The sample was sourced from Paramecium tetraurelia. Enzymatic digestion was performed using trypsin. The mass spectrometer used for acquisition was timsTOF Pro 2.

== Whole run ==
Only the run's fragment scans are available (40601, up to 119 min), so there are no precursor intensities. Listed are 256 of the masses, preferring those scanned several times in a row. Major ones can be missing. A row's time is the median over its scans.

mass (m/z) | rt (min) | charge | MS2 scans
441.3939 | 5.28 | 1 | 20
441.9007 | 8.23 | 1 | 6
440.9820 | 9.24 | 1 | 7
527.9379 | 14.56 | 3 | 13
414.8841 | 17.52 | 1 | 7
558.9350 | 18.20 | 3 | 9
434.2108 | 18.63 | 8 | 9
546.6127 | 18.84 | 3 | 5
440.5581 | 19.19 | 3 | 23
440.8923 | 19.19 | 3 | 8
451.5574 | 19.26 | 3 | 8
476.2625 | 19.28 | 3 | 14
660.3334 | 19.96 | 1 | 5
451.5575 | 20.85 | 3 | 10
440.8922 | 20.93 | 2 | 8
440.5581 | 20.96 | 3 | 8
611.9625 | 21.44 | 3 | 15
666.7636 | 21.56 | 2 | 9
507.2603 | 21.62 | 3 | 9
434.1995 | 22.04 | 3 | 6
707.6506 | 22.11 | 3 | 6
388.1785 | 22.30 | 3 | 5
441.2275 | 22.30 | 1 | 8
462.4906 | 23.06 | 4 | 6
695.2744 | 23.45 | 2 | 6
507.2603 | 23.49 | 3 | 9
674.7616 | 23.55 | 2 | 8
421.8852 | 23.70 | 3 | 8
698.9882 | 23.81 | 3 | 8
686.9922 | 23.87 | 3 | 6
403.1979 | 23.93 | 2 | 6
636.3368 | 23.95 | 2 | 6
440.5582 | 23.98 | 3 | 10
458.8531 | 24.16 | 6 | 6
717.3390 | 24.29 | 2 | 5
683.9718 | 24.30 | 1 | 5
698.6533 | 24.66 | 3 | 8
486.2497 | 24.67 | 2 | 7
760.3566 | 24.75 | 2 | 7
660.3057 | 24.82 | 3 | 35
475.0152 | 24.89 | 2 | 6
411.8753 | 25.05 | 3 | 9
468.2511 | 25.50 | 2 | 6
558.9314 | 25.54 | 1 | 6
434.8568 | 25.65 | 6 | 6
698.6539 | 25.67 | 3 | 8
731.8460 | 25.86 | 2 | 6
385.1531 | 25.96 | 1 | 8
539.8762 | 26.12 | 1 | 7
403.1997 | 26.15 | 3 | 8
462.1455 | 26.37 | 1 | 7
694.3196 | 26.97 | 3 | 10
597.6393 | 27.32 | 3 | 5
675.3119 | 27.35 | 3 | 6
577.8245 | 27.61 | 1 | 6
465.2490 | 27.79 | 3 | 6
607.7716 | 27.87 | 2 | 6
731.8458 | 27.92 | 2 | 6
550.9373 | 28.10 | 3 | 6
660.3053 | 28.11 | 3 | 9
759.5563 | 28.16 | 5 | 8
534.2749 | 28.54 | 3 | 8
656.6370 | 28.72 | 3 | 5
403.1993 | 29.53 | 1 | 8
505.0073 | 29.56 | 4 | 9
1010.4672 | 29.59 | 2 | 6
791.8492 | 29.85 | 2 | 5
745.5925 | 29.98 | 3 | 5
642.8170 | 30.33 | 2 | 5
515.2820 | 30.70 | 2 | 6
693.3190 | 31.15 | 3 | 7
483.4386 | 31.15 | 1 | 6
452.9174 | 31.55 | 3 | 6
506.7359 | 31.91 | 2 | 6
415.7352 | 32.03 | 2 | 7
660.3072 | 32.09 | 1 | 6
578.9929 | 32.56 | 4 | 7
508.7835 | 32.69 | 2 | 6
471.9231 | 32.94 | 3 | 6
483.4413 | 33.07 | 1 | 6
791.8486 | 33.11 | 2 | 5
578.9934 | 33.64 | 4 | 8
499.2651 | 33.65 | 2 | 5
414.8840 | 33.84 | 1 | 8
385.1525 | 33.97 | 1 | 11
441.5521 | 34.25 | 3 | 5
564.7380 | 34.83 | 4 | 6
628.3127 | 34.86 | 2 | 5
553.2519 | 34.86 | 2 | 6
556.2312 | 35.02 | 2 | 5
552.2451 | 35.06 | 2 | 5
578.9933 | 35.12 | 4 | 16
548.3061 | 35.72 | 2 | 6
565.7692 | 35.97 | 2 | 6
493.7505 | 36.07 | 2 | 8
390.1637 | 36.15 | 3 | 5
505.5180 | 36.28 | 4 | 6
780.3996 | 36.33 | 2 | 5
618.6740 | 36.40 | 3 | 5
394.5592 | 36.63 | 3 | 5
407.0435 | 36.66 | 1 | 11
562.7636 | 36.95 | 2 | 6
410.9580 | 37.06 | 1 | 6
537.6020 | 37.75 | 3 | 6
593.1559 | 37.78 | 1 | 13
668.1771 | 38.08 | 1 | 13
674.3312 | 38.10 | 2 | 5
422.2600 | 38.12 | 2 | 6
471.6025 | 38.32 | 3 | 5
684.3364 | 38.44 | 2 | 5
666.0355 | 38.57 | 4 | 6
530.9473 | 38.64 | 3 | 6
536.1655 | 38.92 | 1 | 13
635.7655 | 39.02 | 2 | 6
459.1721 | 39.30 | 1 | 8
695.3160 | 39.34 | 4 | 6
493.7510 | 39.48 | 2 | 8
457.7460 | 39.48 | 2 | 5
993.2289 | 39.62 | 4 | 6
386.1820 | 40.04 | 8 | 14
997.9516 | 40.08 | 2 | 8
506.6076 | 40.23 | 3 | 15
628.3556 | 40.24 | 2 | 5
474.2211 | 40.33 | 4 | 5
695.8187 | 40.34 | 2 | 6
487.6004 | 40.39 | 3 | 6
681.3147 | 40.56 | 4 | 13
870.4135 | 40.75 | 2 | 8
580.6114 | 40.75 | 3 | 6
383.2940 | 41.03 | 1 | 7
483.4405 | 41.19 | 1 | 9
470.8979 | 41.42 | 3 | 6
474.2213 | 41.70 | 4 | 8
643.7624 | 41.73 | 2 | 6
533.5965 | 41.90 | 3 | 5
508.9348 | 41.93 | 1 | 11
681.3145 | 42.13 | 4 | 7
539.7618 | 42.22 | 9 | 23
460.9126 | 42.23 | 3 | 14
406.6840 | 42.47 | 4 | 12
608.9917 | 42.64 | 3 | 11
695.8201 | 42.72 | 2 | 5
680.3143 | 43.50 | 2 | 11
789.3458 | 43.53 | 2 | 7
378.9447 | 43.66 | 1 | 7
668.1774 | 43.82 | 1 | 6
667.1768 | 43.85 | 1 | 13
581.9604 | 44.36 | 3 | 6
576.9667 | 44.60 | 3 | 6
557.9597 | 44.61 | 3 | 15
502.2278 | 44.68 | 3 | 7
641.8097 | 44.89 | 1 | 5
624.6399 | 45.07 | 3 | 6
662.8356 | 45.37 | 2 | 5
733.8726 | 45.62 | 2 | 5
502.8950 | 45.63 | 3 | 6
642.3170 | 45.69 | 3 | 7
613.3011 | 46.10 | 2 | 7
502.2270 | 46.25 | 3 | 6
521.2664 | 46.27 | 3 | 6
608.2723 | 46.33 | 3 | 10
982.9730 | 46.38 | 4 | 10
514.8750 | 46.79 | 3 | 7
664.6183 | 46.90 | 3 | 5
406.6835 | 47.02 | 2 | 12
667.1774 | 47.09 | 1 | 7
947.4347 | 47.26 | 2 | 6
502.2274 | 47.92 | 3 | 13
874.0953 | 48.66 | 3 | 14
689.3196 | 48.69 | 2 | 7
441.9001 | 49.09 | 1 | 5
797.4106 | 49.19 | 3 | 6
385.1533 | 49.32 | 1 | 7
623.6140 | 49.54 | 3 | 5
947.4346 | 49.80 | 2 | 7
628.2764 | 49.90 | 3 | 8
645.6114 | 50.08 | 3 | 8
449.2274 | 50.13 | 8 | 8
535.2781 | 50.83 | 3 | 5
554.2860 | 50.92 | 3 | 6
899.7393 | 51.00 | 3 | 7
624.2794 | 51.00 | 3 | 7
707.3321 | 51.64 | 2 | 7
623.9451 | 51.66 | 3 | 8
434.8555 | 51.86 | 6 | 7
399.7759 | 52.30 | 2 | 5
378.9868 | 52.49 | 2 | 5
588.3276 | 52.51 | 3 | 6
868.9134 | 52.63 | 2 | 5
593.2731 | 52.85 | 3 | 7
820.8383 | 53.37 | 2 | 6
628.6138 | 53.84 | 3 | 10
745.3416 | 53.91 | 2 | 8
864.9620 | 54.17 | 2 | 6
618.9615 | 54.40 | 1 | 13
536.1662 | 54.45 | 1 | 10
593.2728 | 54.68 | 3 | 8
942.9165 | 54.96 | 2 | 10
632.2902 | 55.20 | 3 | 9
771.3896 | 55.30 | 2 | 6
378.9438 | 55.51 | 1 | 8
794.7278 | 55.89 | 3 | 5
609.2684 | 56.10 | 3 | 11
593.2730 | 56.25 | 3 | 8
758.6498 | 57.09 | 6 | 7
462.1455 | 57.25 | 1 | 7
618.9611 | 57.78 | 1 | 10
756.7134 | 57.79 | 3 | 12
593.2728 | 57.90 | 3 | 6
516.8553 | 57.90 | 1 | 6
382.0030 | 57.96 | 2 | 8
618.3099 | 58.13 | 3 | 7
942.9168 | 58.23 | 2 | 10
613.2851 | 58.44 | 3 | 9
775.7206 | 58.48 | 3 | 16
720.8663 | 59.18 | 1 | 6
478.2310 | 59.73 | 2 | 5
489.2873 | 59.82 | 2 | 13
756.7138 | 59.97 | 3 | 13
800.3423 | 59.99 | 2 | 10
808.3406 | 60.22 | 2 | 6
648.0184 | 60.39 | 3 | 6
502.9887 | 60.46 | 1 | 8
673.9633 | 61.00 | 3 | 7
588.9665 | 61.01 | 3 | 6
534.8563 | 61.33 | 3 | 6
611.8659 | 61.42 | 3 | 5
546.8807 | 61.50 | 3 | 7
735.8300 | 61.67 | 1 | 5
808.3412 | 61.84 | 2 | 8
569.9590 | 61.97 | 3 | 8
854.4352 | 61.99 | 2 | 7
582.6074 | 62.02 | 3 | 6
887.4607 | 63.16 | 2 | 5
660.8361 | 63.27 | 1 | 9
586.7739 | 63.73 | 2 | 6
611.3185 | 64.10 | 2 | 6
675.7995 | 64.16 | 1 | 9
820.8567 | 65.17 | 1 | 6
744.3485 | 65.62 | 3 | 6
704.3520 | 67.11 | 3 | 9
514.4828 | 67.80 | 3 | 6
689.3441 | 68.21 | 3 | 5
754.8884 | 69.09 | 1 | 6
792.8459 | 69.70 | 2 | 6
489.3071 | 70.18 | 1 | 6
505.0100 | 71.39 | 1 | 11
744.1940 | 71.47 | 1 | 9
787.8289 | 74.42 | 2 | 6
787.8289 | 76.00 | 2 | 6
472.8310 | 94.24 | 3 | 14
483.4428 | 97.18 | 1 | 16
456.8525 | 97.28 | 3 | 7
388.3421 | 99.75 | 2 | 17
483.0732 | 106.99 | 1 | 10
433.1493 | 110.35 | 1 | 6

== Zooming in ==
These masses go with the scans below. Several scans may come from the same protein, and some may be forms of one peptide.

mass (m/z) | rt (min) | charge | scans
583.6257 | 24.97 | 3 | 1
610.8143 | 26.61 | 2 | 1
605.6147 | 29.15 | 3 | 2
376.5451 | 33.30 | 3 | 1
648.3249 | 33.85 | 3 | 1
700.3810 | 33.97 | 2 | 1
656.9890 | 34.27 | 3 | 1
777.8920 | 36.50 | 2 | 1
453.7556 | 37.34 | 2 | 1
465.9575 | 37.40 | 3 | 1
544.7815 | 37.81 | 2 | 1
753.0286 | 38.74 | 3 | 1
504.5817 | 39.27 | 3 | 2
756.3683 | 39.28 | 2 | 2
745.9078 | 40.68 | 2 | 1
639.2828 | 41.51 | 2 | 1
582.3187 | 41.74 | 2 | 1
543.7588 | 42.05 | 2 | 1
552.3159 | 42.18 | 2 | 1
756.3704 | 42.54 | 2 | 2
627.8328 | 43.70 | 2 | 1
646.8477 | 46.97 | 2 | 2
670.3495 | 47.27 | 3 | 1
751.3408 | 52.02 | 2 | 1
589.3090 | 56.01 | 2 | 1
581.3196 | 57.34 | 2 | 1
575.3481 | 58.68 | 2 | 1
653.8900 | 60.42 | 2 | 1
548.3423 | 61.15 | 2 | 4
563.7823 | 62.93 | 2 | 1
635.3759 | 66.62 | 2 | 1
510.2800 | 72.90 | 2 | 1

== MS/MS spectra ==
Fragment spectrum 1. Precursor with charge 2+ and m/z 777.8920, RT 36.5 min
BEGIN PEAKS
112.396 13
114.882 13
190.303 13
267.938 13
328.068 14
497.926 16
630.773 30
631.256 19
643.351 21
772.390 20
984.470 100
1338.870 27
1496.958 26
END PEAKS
Matches:
1. LITENPDEPNSGLR [toss-up]
From: Uncharacterized protein (GSPATT00021051001, A0DWJ1), if the peptide is right
Interpreted peaks:
y6: 643.351
y7: 772.390
y9: 984.470

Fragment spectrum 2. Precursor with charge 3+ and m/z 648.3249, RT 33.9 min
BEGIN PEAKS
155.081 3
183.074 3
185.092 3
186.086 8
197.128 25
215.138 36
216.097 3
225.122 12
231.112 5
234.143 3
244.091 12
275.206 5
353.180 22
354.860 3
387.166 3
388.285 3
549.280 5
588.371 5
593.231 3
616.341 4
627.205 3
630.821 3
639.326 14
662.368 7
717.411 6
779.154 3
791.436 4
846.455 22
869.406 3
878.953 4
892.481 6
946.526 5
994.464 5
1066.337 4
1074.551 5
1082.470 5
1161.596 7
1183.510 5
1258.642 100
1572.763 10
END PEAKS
Matches:
1. EIQANEPSEVEEAEIKK [near certain]
From: ADF-H domain-containing protein (GSPATT00036861001, A0CBB1)
Interpreted peaks:
internal-PS: 185.092
internal-AN: 186.086
a2: 215.138
internal-NE-CO: 216.097
b2-H2O: 225.122
internal-NE: 244.091
y2: 275.206
b3-H2O: 353.180
y3: 388.285
y5: 588.371
y6: 717.411
y7: 846.455
b8: 869.406
y9: 1074.551
y10: 1161.596
y11: 1258.642
y14: 1572.763

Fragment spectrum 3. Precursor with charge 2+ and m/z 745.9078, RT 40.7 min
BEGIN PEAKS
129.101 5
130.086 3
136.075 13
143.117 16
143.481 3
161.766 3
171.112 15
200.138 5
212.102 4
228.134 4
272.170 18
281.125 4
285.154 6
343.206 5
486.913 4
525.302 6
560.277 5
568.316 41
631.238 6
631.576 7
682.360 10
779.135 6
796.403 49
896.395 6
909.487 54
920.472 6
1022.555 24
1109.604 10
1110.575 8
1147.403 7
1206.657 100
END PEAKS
Matches:
1. AVNPSLLNNPQAPR [near certain]
From: Ubiquitin-like domain-containing protein (GSPATT00028334001, A0BFI2)
Interpreted peaks:
a2: 143.117
b2: 171.112
internal-LN-CO: 200.138
internal-NP: 212.102
internal-LN: 228.134
y2: 272.170
b3: 285.154
y3: 343.206
internal-PSLLN: 525.302
y5: 568.316
y6: 682.360
y7: 796.403
y8: 909.487
y10: 1109.604
y11: 1206.657

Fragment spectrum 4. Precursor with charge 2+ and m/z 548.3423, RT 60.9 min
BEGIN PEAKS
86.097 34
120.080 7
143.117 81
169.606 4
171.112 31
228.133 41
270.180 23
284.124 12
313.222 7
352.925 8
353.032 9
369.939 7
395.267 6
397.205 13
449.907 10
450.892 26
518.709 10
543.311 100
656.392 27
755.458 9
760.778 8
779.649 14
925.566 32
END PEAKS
Matches:
1. AVGLVIPE(cam)IK [likely]
From: Glyceraldehyde-3-phosphate dehydrogenase (GSPATT00013616001, A0D552), if the peptide is right
Interpreted peaks:
L/I immonium: 86.097
a2: 143.117
b2: 171.112
b3: 228.133
internal-VGL: 270.180
internal-PE(cam): 284.124
internal-IPE(cam): 397.205
y4: 543.311
y5: 656.392
y6: 755.458
y8: 925.566

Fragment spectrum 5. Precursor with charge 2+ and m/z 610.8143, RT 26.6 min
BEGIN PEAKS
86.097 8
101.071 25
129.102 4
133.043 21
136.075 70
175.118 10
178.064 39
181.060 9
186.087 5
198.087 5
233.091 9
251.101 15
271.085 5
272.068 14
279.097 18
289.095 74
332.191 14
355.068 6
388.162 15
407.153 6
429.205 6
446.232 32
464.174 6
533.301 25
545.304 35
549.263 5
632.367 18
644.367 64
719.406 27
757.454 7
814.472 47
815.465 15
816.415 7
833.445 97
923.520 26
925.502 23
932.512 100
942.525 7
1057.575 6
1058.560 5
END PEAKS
Matches:
1. YDQGIVVNGQK [near certain]
From: Glyceraldehyde-3-phosphate dehydrogenase (GSPATT00013616001, A0D552)
Interpreted peaks:
L/I immonium: 86.097
Q immonium: 101.071
y1-H2O: 129.102
Y immonium: 136.075
a2: 251.101
b2: 279.097
y3: 332.191
b3: 407.153
y4-NH3: 429.205
y4: 446.232
b4: 464.174
y5: 545.304
y6: 644.367
y7: 757.454
y8: 814.472
y9-NH3: 925.502
y9: 942.525

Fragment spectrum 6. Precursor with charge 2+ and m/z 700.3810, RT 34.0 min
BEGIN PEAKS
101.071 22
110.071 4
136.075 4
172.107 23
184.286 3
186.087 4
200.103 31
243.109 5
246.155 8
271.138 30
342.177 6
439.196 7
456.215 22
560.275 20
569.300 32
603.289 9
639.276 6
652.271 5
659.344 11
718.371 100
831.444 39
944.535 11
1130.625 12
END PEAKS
Matches:
1. (cam)-AAAANIIPSSTGAAK [toss-up]
From: Glyceraldehyde-3-phosphate dehydrogenase (GSPATT00013616001, A0D552), if the peptide is right
Interpreted peaks:
a1: 101.071
a2: 172.107
internal-AN: 186.087
b2: 200.103
b3: 271.138
b4: 342.177
b5-NH3: 439.196
b5: 456.215
b6: 569.300
y8: 718.371
y9: 831.444
y10: 944.535

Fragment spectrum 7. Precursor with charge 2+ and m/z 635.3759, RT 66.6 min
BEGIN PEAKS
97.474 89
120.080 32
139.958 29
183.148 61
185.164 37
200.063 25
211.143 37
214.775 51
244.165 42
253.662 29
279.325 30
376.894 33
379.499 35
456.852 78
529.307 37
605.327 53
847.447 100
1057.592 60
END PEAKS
Matches:
1. LVPLEIPTYPK [very likely]
From: Virilizer N-terminal domain-containing protein (GSPATT00037347001, A0CCP5)
Interpreted peaks:
a2: 185.164
y2: 244.165
y9++: 529.307
y5: 605.327
y7: 847.447
y9: 1057.592

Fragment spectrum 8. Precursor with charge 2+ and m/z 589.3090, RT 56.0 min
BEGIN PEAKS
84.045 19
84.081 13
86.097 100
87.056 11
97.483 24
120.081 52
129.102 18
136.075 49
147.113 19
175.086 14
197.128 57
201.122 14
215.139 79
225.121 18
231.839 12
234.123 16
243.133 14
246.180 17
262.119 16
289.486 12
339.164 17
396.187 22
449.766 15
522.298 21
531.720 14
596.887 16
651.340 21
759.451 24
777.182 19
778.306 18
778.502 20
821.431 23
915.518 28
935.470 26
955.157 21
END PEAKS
Matches:
1. ELNGLEFEVK [near certain]
From: Vacuolar ATP synthase subunit E (GSPATT00024487001, A0E8Y9)
Interpreted peaks:
E-H2O immonium: 84.045
K-NH3 immonium: 84.081
L/I immonium: 86.097
N immonium: 87.056
F immonium: 120.081
y1-H2O: 129.102
y1: 147.113
a2: 215.139
b2-H2O: 225.121
b2: 243.133
y2: 246.180
b3-H2O: 339.164
b4-H2O: 396.187
y4: 522.298
y5: 651.340
y7: 821.431
y8: 935.470

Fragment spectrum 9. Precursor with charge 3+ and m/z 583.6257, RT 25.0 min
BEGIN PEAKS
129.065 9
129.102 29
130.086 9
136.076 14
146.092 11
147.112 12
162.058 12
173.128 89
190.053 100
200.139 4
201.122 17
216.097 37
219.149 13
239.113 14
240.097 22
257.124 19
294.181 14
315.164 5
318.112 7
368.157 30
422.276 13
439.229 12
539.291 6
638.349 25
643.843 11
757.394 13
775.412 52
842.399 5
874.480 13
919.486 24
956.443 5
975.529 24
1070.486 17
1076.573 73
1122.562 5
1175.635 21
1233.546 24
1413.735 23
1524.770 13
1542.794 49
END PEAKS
Matches:
1. (ac)-M(ox)QQQVTTVHTDKFK [near certain]
From: Uncharacterized protein (GSPATT00021242001, A0DX43)
Interpreted peaks:
y1-H2O: 129.102
y1-NH3: 130.086
y1: 147.112
a1: 162.058
internal-VT-CO: 173.128
b1: 190.053
internal-VT: 201.122
internal-HT: 239.113
internal-QQ: 257.124
y2: 294.181
b2: 318.112
y3: 422.276
internal-TTVH: 439.229
y5: 638.349
y11-NH3++: 643.843
y6-H2O: 757.394
y6: 775.412
y7: 874.480
b8-H2O: 956.443
y8: 975.529
y9: 1076.573
y10: 1175.635
y12-H2O: 1413.735
y13-NH3: 1542.794

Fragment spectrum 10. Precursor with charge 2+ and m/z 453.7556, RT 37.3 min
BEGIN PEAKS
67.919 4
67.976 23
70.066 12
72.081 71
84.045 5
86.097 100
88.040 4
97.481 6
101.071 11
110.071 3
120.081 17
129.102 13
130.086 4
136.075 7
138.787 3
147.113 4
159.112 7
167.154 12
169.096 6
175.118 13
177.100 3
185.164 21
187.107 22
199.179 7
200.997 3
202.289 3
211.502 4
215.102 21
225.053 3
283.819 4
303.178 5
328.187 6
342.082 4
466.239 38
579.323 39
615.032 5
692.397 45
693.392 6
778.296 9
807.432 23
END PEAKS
Matches:
1. VDILYQR [near certain]
From: Uncharacterized protein (GSPATT00011819001, A0CZM9)
Interpreted peaks:
V immonium: 72.081
Q-NH3 immonium: 84.045
L/I immonium: 86.097
D immonium: 88.040
Q immonium: 101.071
Y immonium: 136.075
y1: 175.118
a2: 187.107
b2: 215.102
y2: 303.178
b3: 328.187
y3: 466.239
y4: 579.323
y6: 807.432

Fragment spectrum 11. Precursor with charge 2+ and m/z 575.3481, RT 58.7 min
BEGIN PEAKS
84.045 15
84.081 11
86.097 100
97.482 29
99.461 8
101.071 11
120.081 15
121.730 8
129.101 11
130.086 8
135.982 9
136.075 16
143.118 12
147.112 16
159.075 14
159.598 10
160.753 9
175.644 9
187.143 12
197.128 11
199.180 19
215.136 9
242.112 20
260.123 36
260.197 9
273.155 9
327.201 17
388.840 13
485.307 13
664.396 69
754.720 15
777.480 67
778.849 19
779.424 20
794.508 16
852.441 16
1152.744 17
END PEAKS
Matches:
1. TGTLIAAYVIK [near certain]
From: protein-tyrosine-phosphatase (GSPATT00030541001, A0BMY7)
Interpreted peaks:
K-NH3 immonium: 84.081
L/I immonium: 86.097
y1-H2O: 129.101
y1-NH3: 130.086
Y immonium: 136.075
y1: 147.112
b2: 159.075
internal-TL-CO: 187.143
internal-TL-H2O: 197.128
internal-TL: 215.136
b3-H2O: 242.112
b3: 260.123
y2: 260.197
y6: 664.396
y7: 777.480

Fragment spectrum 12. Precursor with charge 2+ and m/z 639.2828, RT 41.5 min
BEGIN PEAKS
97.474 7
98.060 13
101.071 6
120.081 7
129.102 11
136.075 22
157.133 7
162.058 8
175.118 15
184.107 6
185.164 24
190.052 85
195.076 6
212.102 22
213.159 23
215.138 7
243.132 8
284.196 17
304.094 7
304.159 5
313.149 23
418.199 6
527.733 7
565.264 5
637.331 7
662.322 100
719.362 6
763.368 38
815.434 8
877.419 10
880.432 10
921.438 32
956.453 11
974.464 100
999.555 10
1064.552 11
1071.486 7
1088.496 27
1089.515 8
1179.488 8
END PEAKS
Matches:
1. (ac)-M(ox)NPNTPFNER [near certain]
From: SF-assemblin (GSPATT00003161001, A0DYS6)
Interpreted peaks:
F immonium: 120.081
a1: 162.058
y1: 175.118
internal-NP-CO: 184.107
b1: 190.052
internal-NP: 212.102
b2: 304.094
y2: 304.159
internal-PNT: 313.149
y3: 418.199
y4: 565.264
y5: 662.322
y6: 763.368
y7: 877.419
y8-H2O: 956.453
y8: 974.464
y9-NH3: 1071.486
y9: 1088.496

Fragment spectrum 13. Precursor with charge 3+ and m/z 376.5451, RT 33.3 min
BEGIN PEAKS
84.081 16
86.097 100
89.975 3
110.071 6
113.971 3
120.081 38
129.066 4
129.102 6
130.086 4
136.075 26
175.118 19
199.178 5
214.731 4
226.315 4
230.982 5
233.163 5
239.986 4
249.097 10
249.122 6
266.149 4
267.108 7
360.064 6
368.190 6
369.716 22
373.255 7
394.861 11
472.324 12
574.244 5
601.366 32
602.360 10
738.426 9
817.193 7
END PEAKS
Matches:
1. LFEHEVVVR [very likely]
From: Vacuolar ATP synthase subunit E (GSPATT00024487001, A0E8Y9)
Interpreted peaks:
L/I immonium: 86.097
H immonium: 110.071
F immonium: 120.081
y1: 175.118
a2: 233.163
internal-EH-H2O: 249.097
internal-EH: 267.108
y6++: 369.716
y3: 373.255
y4: 472.324
y5: 601.366
y6: 738.426

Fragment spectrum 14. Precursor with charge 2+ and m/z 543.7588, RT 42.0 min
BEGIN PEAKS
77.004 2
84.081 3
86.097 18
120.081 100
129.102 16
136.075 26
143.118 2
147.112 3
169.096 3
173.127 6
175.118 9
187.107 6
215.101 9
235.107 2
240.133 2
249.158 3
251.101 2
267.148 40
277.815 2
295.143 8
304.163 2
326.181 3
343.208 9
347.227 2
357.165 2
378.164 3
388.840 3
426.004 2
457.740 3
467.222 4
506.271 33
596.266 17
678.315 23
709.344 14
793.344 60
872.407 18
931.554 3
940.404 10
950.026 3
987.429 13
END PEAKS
Matches:
1. VDYLEYER [near certain]
From: Chromosome undetermined scaffold_24, whole genome shotgun sequence (EPI14, Q3SDE5)
Interpreted peaks:
L/I immonium: 86.097
Y immonium: 136.075
y1: 175.118
a2: 187.107
b2: 215.101
y2: 304.163
b3: 378.164
y3: 467.222
y4: 596.266
y5: 709.344
y6: 872.407
y7: 987.429

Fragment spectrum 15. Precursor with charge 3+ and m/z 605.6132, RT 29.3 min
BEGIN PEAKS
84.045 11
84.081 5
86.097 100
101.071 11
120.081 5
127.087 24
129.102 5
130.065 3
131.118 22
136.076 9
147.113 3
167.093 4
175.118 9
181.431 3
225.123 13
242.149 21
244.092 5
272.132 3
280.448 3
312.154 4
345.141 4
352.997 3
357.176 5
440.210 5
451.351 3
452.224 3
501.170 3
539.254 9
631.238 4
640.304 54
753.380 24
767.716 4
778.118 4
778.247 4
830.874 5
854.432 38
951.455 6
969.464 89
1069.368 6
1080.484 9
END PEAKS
Matches:
1. GVEERM(ox)QDTITSYNR [very likely]
From: SF-assemblin (GSPATT00003161001, A0DYS6)
Interpreted peaks:
E-H2O immonium: 84.045
L/I immonium: 86.097
Q immonium: 101.071
a2: 129.102
Y immonium: 136.076
y1: 175.118
internal-QD: 244.092
y2-NH3: 272.132
internal-QDT: 345.141
y3: 452.224
y4: 539.254
y5: 640.304
y6: 753.380
y7: 854.432
y8-H2O: 951.455
y8: 969.464
y9-NH3: 1080.484

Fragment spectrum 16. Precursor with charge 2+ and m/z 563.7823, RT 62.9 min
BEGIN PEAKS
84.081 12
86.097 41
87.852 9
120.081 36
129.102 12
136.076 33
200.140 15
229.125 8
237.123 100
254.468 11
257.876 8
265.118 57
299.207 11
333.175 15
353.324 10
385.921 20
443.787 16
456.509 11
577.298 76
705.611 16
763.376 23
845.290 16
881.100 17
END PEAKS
Matches:
1. TYVWPFEGK [near certain]
From: Uncharacterized protein (GSPATT00016816001, A0DHB2)
Interpreted peaks:
K-NH3 immonium: 84.081
F immonium: 120.081
y1-H2O: 129.102
Y immonium: 136.076
a2: 237.123
b2: 265.118
y3: 333.175
y5: 577.298
y6: 763.376

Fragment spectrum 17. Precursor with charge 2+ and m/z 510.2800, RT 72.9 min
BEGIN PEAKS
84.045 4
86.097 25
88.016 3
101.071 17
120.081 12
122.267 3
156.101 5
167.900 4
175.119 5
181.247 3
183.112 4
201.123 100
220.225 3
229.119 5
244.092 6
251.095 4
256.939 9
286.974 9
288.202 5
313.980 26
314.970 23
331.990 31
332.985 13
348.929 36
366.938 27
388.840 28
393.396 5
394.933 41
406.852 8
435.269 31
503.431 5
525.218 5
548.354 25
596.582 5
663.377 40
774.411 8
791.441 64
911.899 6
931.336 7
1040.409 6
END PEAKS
Matches:
1. DIQDIFLR [near certain]
From: a variant or close relative of RNA helicase (GSPATT00005317001, A0BPV0)
Interpreted peaks:
Q-NH3 immonium: 84.045
L/I immonium: 86.097
Q immonium: 101.071
F immonium: 120.081
y1: 175.119
a2: 201.123
b2: 229.119
internal-QD: 244.092
y2: 288.202
y3: 435.269
y4: 548.354
y5: 663.377
y6-NH3: 774.411
y6: 791.441

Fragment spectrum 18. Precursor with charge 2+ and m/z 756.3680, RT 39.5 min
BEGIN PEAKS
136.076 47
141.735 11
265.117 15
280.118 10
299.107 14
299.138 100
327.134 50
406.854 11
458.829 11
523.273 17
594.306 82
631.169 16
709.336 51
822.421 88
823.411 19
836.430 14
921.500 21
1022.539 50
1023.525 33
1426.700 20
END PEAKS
Matches:
1. YYYTVIDAPGH(cam)R [likely]
From: Elongation factor 1-alpha (EF-1a, Q9U9C6), if the peptide is right
Interpreted peaks:
Y immonium: 136.076
internal-YT: 265.117
a2: 299.138
b2: 327.134
y4: 523.273
y5: 594.306
y6: 709.336
y7: 822.421
y9: 1022.539

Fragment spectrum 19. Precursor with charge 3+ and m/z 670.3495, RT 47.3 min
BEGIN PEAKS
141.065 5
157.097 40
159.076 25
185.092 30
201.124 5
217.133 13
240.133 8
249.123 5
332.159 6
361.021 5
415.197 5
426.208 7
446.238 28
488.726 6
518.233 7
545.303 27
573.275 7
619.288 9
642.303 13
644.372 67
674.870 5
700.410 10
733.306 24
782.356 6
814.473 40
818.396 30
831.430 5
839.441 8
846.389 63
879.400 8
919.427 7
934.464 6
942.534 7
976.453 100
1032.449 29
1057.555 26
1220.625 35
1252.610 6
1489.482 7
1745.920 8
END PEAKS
Against scan 5, the neutral mass is about 788.41 Da heavier. Recurring here: that scan's y4, y5, y6, y8 and y9.
Matches:
1. SPFTVEKYDQGIVVNGQK [near certain]
From: Glyceraldehyde-3-phosphate dehydrogenase (GSPATT00013616001, A0D552)
Interpreted peaks:
a2: 157.097
b2: 185.092
internal-TV: 201.124
internal-FT: 249.123
b3: 332.159
b4-H2O: 415.197
y4: 446.238
y5: 545.303
y6: 644.372
y12++: 674.870
y8: 814.473
b15++: 839.441
b8-H2O: 934.464
y9: 942.534
y10: 1057.555
y11: 1220.625

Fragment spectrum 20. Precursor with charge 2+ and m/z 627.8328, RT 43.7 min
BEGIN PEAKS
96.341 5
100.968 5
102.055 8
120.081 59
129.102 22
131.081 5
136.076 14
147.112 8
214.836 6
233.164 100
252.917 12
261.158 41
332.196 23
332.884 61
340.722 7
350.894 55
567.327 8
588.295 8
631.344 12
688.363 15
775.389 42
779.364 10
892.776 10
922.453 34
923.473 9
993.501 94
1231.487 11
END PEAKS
Matches:
1. FIAFSGPSATQK as its M+1 isotope [near certain]
From: protein-tyrosine-phosphatase (GSPATT00030541001, A0BMY7)
Interpreted peaks:
F immonium: 120.081
y1-H2O: 129.102
y1: 147.112
a2: 233.164
b2: 261.158
b3: 332.196
y6: 631.344
y7: 688.363
y8: 775.389
y9: 922.453
y10: 993.501

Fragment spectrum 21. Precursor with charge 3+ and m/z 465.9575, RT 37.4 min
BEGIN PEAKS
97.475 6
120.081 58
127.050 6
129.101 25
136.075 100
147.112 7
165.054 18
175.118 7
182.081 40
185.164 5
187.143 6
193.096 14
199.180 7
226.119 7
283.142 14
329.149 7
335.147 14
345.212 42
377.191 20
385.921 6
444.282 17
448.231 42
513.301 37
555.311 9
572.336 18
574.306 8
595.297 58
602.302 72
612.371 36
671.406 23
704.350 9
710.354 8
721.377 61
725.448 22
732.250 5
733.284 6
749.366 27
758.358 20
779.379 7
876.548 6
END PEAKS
Matches:
1. KPTSVVLVQVPTK [near certain]
From: H/ACA ribonucleoprotein complex subunit 2 (GSPATT00020469001, A0DUU0)
Interpreted peaks:
y1-H2O: 129.101
y1: 147.112
y3: 345.212
y4: 444.282
b5: 513.301
y5-NH3: 555.311
y5: 572.336
b6: 612.371
y6: 671.406
b7: 725.448

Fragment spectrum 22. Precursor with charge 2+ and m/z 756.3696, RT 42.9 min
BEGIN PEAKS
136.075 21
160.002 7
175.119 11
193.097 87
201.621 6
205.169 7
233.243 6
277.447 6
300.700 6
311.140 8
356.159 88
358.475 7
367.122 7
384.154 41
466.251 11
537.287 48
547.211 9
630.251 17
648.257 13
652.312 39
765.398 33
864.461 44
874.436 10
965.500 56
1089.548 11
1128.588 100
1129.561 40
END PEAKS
Matches:
1. (cam)-YYYTVIDAPGHR [likely]
From: Elongation factor 1-alpha (EF-1a, Q9U9C6), if the peptide is right
Interpreted peaks:
Y immonium: 136.075
y1: 175.119
a1: 193.097
a2: 356.159
b2: 384.154
y4: 466.251
y5: 537.287
b3: 547.211
b4-H2O: 630.251
b4: 648.257
y6: 652.312
y7: 765.398
y8: 864.461
y9: 965.500
y10: 1128.588

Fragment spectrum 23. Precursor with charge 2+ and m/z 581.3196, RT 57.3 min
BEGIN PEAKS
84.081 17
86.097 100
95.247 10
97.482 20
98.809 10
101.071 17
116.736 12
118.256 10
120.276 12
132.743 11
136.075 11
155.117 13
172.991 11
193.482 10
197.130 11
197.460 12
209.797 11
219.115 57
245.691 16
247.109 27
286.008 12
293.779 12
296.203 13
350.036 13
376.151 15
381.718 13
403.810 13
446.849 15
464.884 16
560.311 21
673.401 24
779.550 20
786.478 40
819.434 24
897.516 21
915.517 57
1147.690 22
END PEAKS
Matches:
1. M(ox)VELLNLTGR [very likely]
From: MPN domain-containing protein (GSPATT00039618001, A0DLR9)
Interpreted peaks:
L/I immonium: 86.097
a2: 219.115
b2: 247.109
b3: 376.151
y5: 560.311
y6: 673.401
y7: 786.478
y8-H2O: 897.516
y8: 915.517

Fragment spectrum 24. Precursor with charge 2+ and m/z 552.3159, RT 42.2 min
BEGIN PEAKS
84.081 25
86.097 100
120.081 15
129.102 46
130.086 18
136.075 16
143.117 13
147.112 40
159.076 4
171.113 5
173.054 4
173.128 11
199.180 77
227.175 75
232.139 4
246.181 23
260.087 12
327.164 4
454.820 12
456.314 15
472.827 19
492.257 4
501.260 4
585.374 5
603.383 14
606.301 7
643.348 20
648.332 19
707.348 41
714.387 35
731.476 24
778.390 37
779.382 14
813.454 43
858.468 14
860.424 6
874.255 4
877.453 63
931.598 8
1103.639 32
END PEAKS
Matches:
1. LLVATNLM(ox)GR [near certain]
From: RNA helicase (GSPATT00005317001, A0BPV0)
Interpreted peaks:
L/I immonium: 86.097
internal-VA-CO: 143.117
internal-VA: 171.113
a2: 199.180
b2: 227.175
y2: 232.139
y4: 492.257
y5: 606.301
y6-CH4SO: 643.348
y6: 707.348
y7-CH4SO: 714.387
y7: 778.390
y8-CH4SO: 813.454
y8-NH3: 860.424
y8: 877.453

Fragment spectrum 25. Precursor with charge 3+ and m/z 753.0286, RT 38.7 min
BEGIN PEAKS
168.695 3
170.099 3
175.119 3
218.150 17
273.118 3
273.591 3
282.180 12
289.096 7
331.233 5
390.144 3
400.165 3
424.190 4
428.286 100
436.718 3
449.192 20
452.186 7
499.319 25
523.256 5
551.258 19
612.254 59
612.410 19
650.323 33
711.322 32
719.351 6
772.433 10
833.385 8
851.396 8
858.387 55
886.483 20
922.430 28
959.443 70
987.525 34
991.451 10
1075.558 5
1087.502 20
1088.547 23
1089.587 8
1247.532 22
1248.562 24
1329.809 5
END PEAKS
Matches:
1. ADQHVVSNASC(cam)TTNC(cam)LAPLAK [near certain]
From: a variant or close relative of Glyceraldehyde-3-phosphate dehydrogenase (GSPATT00013616001, A0D552)
Interpreted peaks:
y2: 218.150
internal-SNA: 273.118
internal-LAP: 282.180
y3: 331.233
a4: 424.190
y4: 428.286
b4: 452.186
y5: 499.319
a5: 523.256
b5: 551.258
y6: 612.410
b6: 650.323
b7-H2O: 719.351
y7: 772.433
b8-H2O: 833.385
b8: 851.396
y8: 886.483
b9: 922.430
y9: 987.525
b10-H2O: 991.451

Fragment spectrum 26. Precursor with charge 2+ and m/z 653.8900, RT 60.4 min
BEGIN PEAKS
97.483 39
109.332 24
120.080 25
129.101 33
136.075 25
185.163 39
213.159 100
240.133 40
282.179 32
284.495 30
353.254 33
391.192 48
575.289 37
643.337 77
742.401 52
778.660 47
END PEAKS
Matches:
1. IVAPAIVPLREE [toss-up]
2. LVAPAIVPLREE [toss-up]
From: Uncharacterized protein (GSPATT00008719001, A0CNB0)
Interpreted peaks (top candidate):
a2: 185.163
b2: 213.159
internal-APA: 240.133
internal-PAI: 282.179
y5: 643.337
y6: 742.401

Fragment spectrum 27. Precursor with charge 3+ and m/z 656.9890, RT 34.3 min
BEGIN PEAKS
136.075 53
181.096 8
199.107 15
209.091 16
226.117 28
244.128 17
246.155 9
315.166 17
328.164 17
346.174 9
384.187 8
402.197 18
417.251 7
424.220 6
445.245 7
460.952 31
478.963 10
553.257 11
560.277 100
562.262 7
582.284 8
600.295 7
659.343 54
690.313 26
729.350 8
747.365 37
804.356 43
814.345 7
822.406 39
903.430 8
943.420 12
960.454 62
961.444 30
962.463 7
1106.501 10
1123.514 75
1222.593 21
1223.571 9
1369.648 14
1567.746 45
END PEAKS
Matches:
1. DKGTPTFVYGVNHENYK [near certain]
From: Glyceraldehyde-3-phosphate dehydrogenase (GSPATT00013616001, A0D552)
Interpreted peaks:
Y immonium: 136.075
internal-TP-H2O: 181.096
internal-TP: 199.107
b2-H2O: 226.117
b2: 244.128
internal-PTF-H2O: 328.164
internal-PTF: 346.174
b4-H2O: 384.187
b4: 402.197
y3: 424.220
internal-PTFV: 445.245
y4: 553.257
y9++: 562.262
b6-H2O: 582.284
b6: 600.295
y5: 690.313
b7-H2O: 729.350
b7: 747.365
y6: 804.356
y7: 903.430
y8-NH3: 943.420
y8: 960.454
y9: 1123.514
y10: 1222.593
y11: 1369.648
y13: 1567.746

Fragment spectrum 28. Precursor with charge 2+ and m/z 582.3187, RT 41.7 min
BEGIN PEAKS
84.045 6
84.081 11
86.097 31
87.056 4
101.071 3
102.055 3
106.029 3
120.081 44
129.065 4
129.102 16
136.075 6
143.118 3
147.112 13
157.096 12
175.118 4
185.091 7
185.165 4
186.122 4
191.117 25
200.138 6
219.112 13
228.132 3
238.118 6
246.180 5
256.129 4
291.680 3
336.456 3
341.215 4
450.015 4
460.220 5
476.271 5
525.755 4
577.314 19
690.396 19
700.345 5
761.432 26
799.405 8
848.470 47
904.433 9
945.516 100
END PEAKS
Matches:
1. FAPSAITTEVK [near certain]
From: Elongation factor 1-alpha (EF-1a, Q9U9C6)
Interpreted peaks:
E-H2O immonium: 84.045
K-NH3 immonium: 84.081
L/I immonium: 86.097
E immonium: 102.055
F immonium: 120.081
y1-H2O: 129.102
y1: 147.112
internal-PS-CO: 157.096
internal-PS: 185.091
a2: 191.117
b2: 219.112
internal-APS-H2O: 238.118
y2: 246.180
internal-APS: 256.129
y4: 476.271
y5: 577.314
y6: 690.396
y7: 761.432
y8: 848.470
y9: 945.516

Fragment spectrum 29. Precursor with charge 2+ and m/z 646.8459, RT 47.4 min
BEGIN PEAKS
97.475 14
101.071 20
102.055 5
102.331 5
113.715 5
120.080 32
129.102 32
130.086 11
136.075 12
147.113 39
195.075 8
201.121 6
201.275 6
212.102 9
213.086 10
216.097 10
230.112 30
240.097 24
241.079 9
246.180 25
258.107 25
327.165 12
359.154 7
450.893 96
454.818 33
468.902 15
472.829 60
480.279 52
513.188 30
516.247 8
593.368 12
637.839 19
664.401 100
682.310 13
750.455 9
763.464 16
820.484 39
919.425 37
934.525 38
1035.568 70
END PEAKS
Matches:
1. QETNGVAISFVK [near certain]
From: RNA helicase (GSPATT00005317001, A0BPV0)
Interpreted peaks:
a1: 101.071
E immonium: 102.055
F immonium: 120.080
y1-H2O: 129.102
y1-NH3: 130.086
y1: 147.113
internal-IS: 201.121
internal-TN: 216.097
a2: 230.112
b2-H2O: 240.097
b2-NH3: 241.079
y2: 246.180
b2: 258.107
b3: 359.154
y4: 480.279
b5-NH3: 513.188
y5: 593.368
prec-H2O++: 637.839
y6: 664.401
b7-H2O: 682.310
y7: 763.464
y8: 820.484
y9: 934.525
y10: 1035.568

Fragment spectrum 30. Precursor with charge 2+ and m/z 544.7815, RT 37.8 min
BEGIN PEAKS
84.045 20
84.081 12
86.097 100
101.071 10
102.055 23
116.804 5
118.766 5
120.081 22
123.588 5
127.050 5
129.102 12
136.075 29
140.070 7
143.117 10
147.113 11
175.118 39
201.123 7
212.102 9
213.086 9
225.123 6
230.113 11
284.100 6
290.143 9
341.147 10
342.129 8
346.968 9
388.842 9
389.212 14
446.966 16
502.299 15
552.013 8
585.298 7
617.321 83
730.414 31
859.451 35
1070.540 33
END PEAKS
Matches:
1. QTEIDIVDR [near certain]
From: Uncharacterized protein (GSPATT00016752001, A0DH49)
Interpreted peaks:
E-H2O immonium: 84.045
L/I immonium: 86.097
a1: 101.071
E immonium: 102.055
y1: 175.118
b2-H2O: 212.102
b2-NH3: 213.086
b2: 230.113
y2: 290.143
b3-H2O: 341.147
b3-NH3: 342.129
y3: 389.212
y4: 502.299
y5: 617.321
y6: 730.414
y7: 859.451

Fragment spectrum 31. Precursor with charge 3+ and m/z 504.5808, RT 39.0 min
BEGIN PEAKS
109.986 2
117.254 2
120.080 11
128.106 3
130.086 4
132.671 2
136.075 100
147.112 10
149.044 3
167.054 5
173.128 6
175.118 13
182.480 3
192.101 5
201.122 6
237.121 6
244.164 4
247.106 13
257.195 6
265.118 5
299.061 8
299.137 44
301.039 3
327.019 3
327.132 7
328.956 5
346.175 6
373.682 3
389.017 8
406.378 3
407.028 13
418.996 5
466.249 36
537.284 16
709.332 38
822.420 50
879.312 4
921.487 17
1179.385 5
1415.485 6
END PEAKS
Matches:
1. YYYTVID(cam)APGHR [very likely]
From: Elongation factor 1-alpha (EF-1a, Q9U9C6)
Interpreted peaks:
Y immonium: 136.075
internal-TV-CO: 173.128
y1: 175.118
internal-TV: 201.122
internal-YT-CO: 237.121
internal-YT-H2O: 247.106
internal-YT: 265.118
a2: 299.137
b2: 327.132
y4: 466.249
y5: 537.284
y6: 709.332
y7: 822.420
y8: 921.487

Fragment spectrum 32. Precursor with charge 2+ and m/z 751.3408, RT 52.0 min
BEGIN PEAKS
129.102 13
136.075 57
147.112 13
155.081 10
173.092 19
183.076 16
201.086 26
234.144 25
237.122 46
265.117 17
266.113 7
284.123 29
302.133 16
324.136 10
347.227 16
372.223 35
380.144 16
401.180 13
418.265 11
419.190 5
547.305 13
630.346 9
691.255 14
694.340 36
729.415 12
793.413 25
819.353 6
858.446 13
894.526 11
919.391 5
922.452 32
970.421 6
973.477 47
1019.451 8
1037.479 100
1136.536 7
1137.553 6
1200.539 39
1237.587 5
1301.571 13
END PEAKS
Matches:
1. EATYDEVM(ox)EALSK [near certain]
From: Glyceraldehyde-3-phosphate dehydrogenase (GSPATT00013616001, A0D552)
Interpreted peaks:
y1-H2O: 129.102
Y immonium: 136.075
y1: 147.112
a2: 173.092
b2-H2O: 183.076
b2: 201.086
y2: 234.144
internal-TY-CO: 237.122
internal-TY: 265.117
b3-H2O: 284.123
b3: 302.133
y3: 347.227
internal-TYD: 380.144
y4: 418.265
y5: 547.305
y6-CH4SO: 630.346
b6-H2O: 691.255
y6: 694.340
y7-CH4SO: 729.415
y7: 793.413
y8: 922.452
y9-CH4SO: 973.477
y9: 1037.479
y10-CH4SO: 1136.536
y10: 1200.539
y11-CH4SO: 1237.587

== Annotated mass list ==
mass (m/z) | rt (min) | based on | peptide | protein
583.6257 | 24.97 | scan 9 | (ac)-M(ox)QQQVTTVHTDKFK | Uncharacterized protein (A0DX43)
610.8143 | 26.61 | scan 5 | YDQGIVVNGQK | Glyceraldehyde-3-phosphate dehydrogenase (A0D552)
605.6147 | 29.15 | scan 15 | GVEERM(ox)QDTITSYNR | SF-assemblin (A0DYS6)
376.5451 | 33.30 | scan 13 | LFEHEVVVR | Vacuolar ATP synthase subunit E (A0E8Y9)
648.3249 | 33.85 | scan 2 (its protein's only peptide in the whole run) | EIQANEPSEVEEAEIKK | ADF-H domain-containing protein (A0CBB1) (rests on one peptide)
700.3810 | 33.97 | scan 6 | (cam)-AAAANIIPSSTGAAK (only a guess) | Glyceraldehyde-3-phosphate dehydrogenase (A0D552), if the peptide is right
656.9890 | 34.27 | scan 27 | DKGTPTFVYGVNHENYK | Glyceraldehyde-3-phosphate dehydrogenase (A0D552)
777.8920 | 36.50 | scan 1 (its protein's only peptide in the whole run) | LITENPDEPNSGLR (uncertain) | Uncharacterized protein (A0DWJ1), if the peptide is right (rests on one peptide)
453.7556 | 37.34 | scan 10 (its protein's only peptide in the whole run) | VDILYQR | Uncharacterized protein (A0CZM9) (rests on one peptide)
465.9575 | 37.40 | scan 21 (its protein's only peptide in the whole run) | KPTSVVLVQVPTK | H/ACA ribonucleoprotein complex subunit 2 (A0DUU0) (rests on one peptide)
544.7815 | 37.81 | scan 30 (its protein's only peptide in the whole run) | QTEIDIVDR | Uncharacterized protein (A0DH49) (rests on one peptide)
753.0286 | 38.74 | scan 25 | ADQHVVSNASC(cam)TTNC(cam)LAPLAK | a variant or close relative of Glyceraldehyde-3-phosphate dehydrogenase (A0D552)
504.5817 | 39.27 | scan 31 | YYYTVID(cam)APGHR | EF-1a
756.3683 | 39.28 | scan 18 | YYYTVIDAPGH(cam)R (uncertain) | EF-1a, if the peptide is right
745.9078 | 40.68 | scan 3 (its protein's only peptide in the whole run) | AVNPSLLNNPQAPR | Ubiquitin-like domain-containing protein (A0BFI2) (rests on one peptide)
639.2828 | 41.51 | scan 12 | (ac)-M(ox)NPNTPFNER | SF-assemblin (A0DYS6)
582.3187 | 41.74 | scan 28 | FAPSAITTEVK | EF-1a
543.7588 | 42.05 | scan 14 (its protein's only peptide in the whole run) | VDYLEYER | EPI14 (rests on one peptide)
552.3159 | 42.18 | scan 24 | LLVATNLM(ox)GR | RNA helicase (A0BPV0)
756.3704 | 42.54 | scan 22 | (cam)-YYYTVIDAPGHR (uncertain) | EF-1a, if the peptide is right
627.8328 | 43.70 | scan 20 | FIAFSGPSATQK as its M+1 isotope | protein-tyrosine-phosphatase (A0BMY7)
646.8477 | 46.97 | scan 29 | QETNGVAISFVK | RNA helicase (A0BPV0)
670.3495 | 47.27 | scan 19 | SPFTVEKYDQGIVVNGQK | Glyceraldehyde-3-phosphate dehydrogenase (A0D552)
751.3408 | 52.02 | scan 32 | EATYDEVM(ox)EALSK | Glyceraldehyde-3-phosphate dehydrogenase (A0D552)
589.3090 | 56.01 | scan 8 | ELNGLEFEVK | Vacuolar ATP synthase subunit E (A0E8Y9)
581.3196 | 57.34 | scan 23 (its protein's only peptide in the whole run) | M(ox)VELLNLTGR | MPN domain-containing protein (A0DLR9) (rests on one peptide)
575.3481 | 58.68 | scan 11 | TGTLIAAYVIK | protein-tyrosine-phosphatase (A0BMY7)
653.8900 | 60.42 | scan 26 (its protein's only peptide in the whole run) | IVAPAIVPLREE (I or L uncertain) | Uncharacterized protein (A0CNB0) (rests on one peptide)
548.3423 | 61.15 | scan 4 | AVGLVIPE(cam)IK (uncertain) | Glyceraldehyde-3-phosphate dehydrogenase (A0D552), if the peptide is right
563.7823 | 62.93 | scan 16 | TYVWPFEGK | Uncharacterized protein (A0DHB2)
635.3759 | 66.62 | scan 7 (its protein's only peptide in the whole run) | LVPLEIPTYPK | Virilizer N-terminal domain-containing protein (A0CCP5) (rests on one peptide)
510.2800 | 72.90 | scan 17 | DIQDIFLR | a variant or close relative of RNA helicase (A0BPV0)

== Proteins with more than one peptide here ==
- Scans 5, 19, 25, 27 and 32: 5 peptides of Glyceraldehyde-3-phosphate dehydrogenase (GSPATT00013616001, A0D552) or of its close relatives. Scans 4 and 6 may belong here too.
- Scans 8 and 13: 2 peptides of Vacuolar ATP synthase subunit E (GSPATT00024487001, A0E8Y9). These scans cover residues 121-129 and 156-165 of its 250 residues.
- Scans 11 and 20: 2 peptides of protein-tyrosine-phosphatase (GSPATT00030541001, A0BMY7). These scans cover residues 189-200 and 285-295 of its 401 residues.
- Scans 12 and 15: 2 peptides of SF-assemblin (GSPATT00003161001, A0DYS6). These scans cover residues 1-10 and 42-56 of its 248 residues.
- Scans 17, 24 and 29: 3 peptides of RNA helicase (GSPATT00005317001, A0BPV0) or of its close relatives.
- Scans 28 and 31: 2 peptides of Elongation factor 1-alpha (EF-1a, Q9U9C6). These scans cover residues 85-96 and 268-278 of its 437 residues. Scans 18 and 22 may belong here too.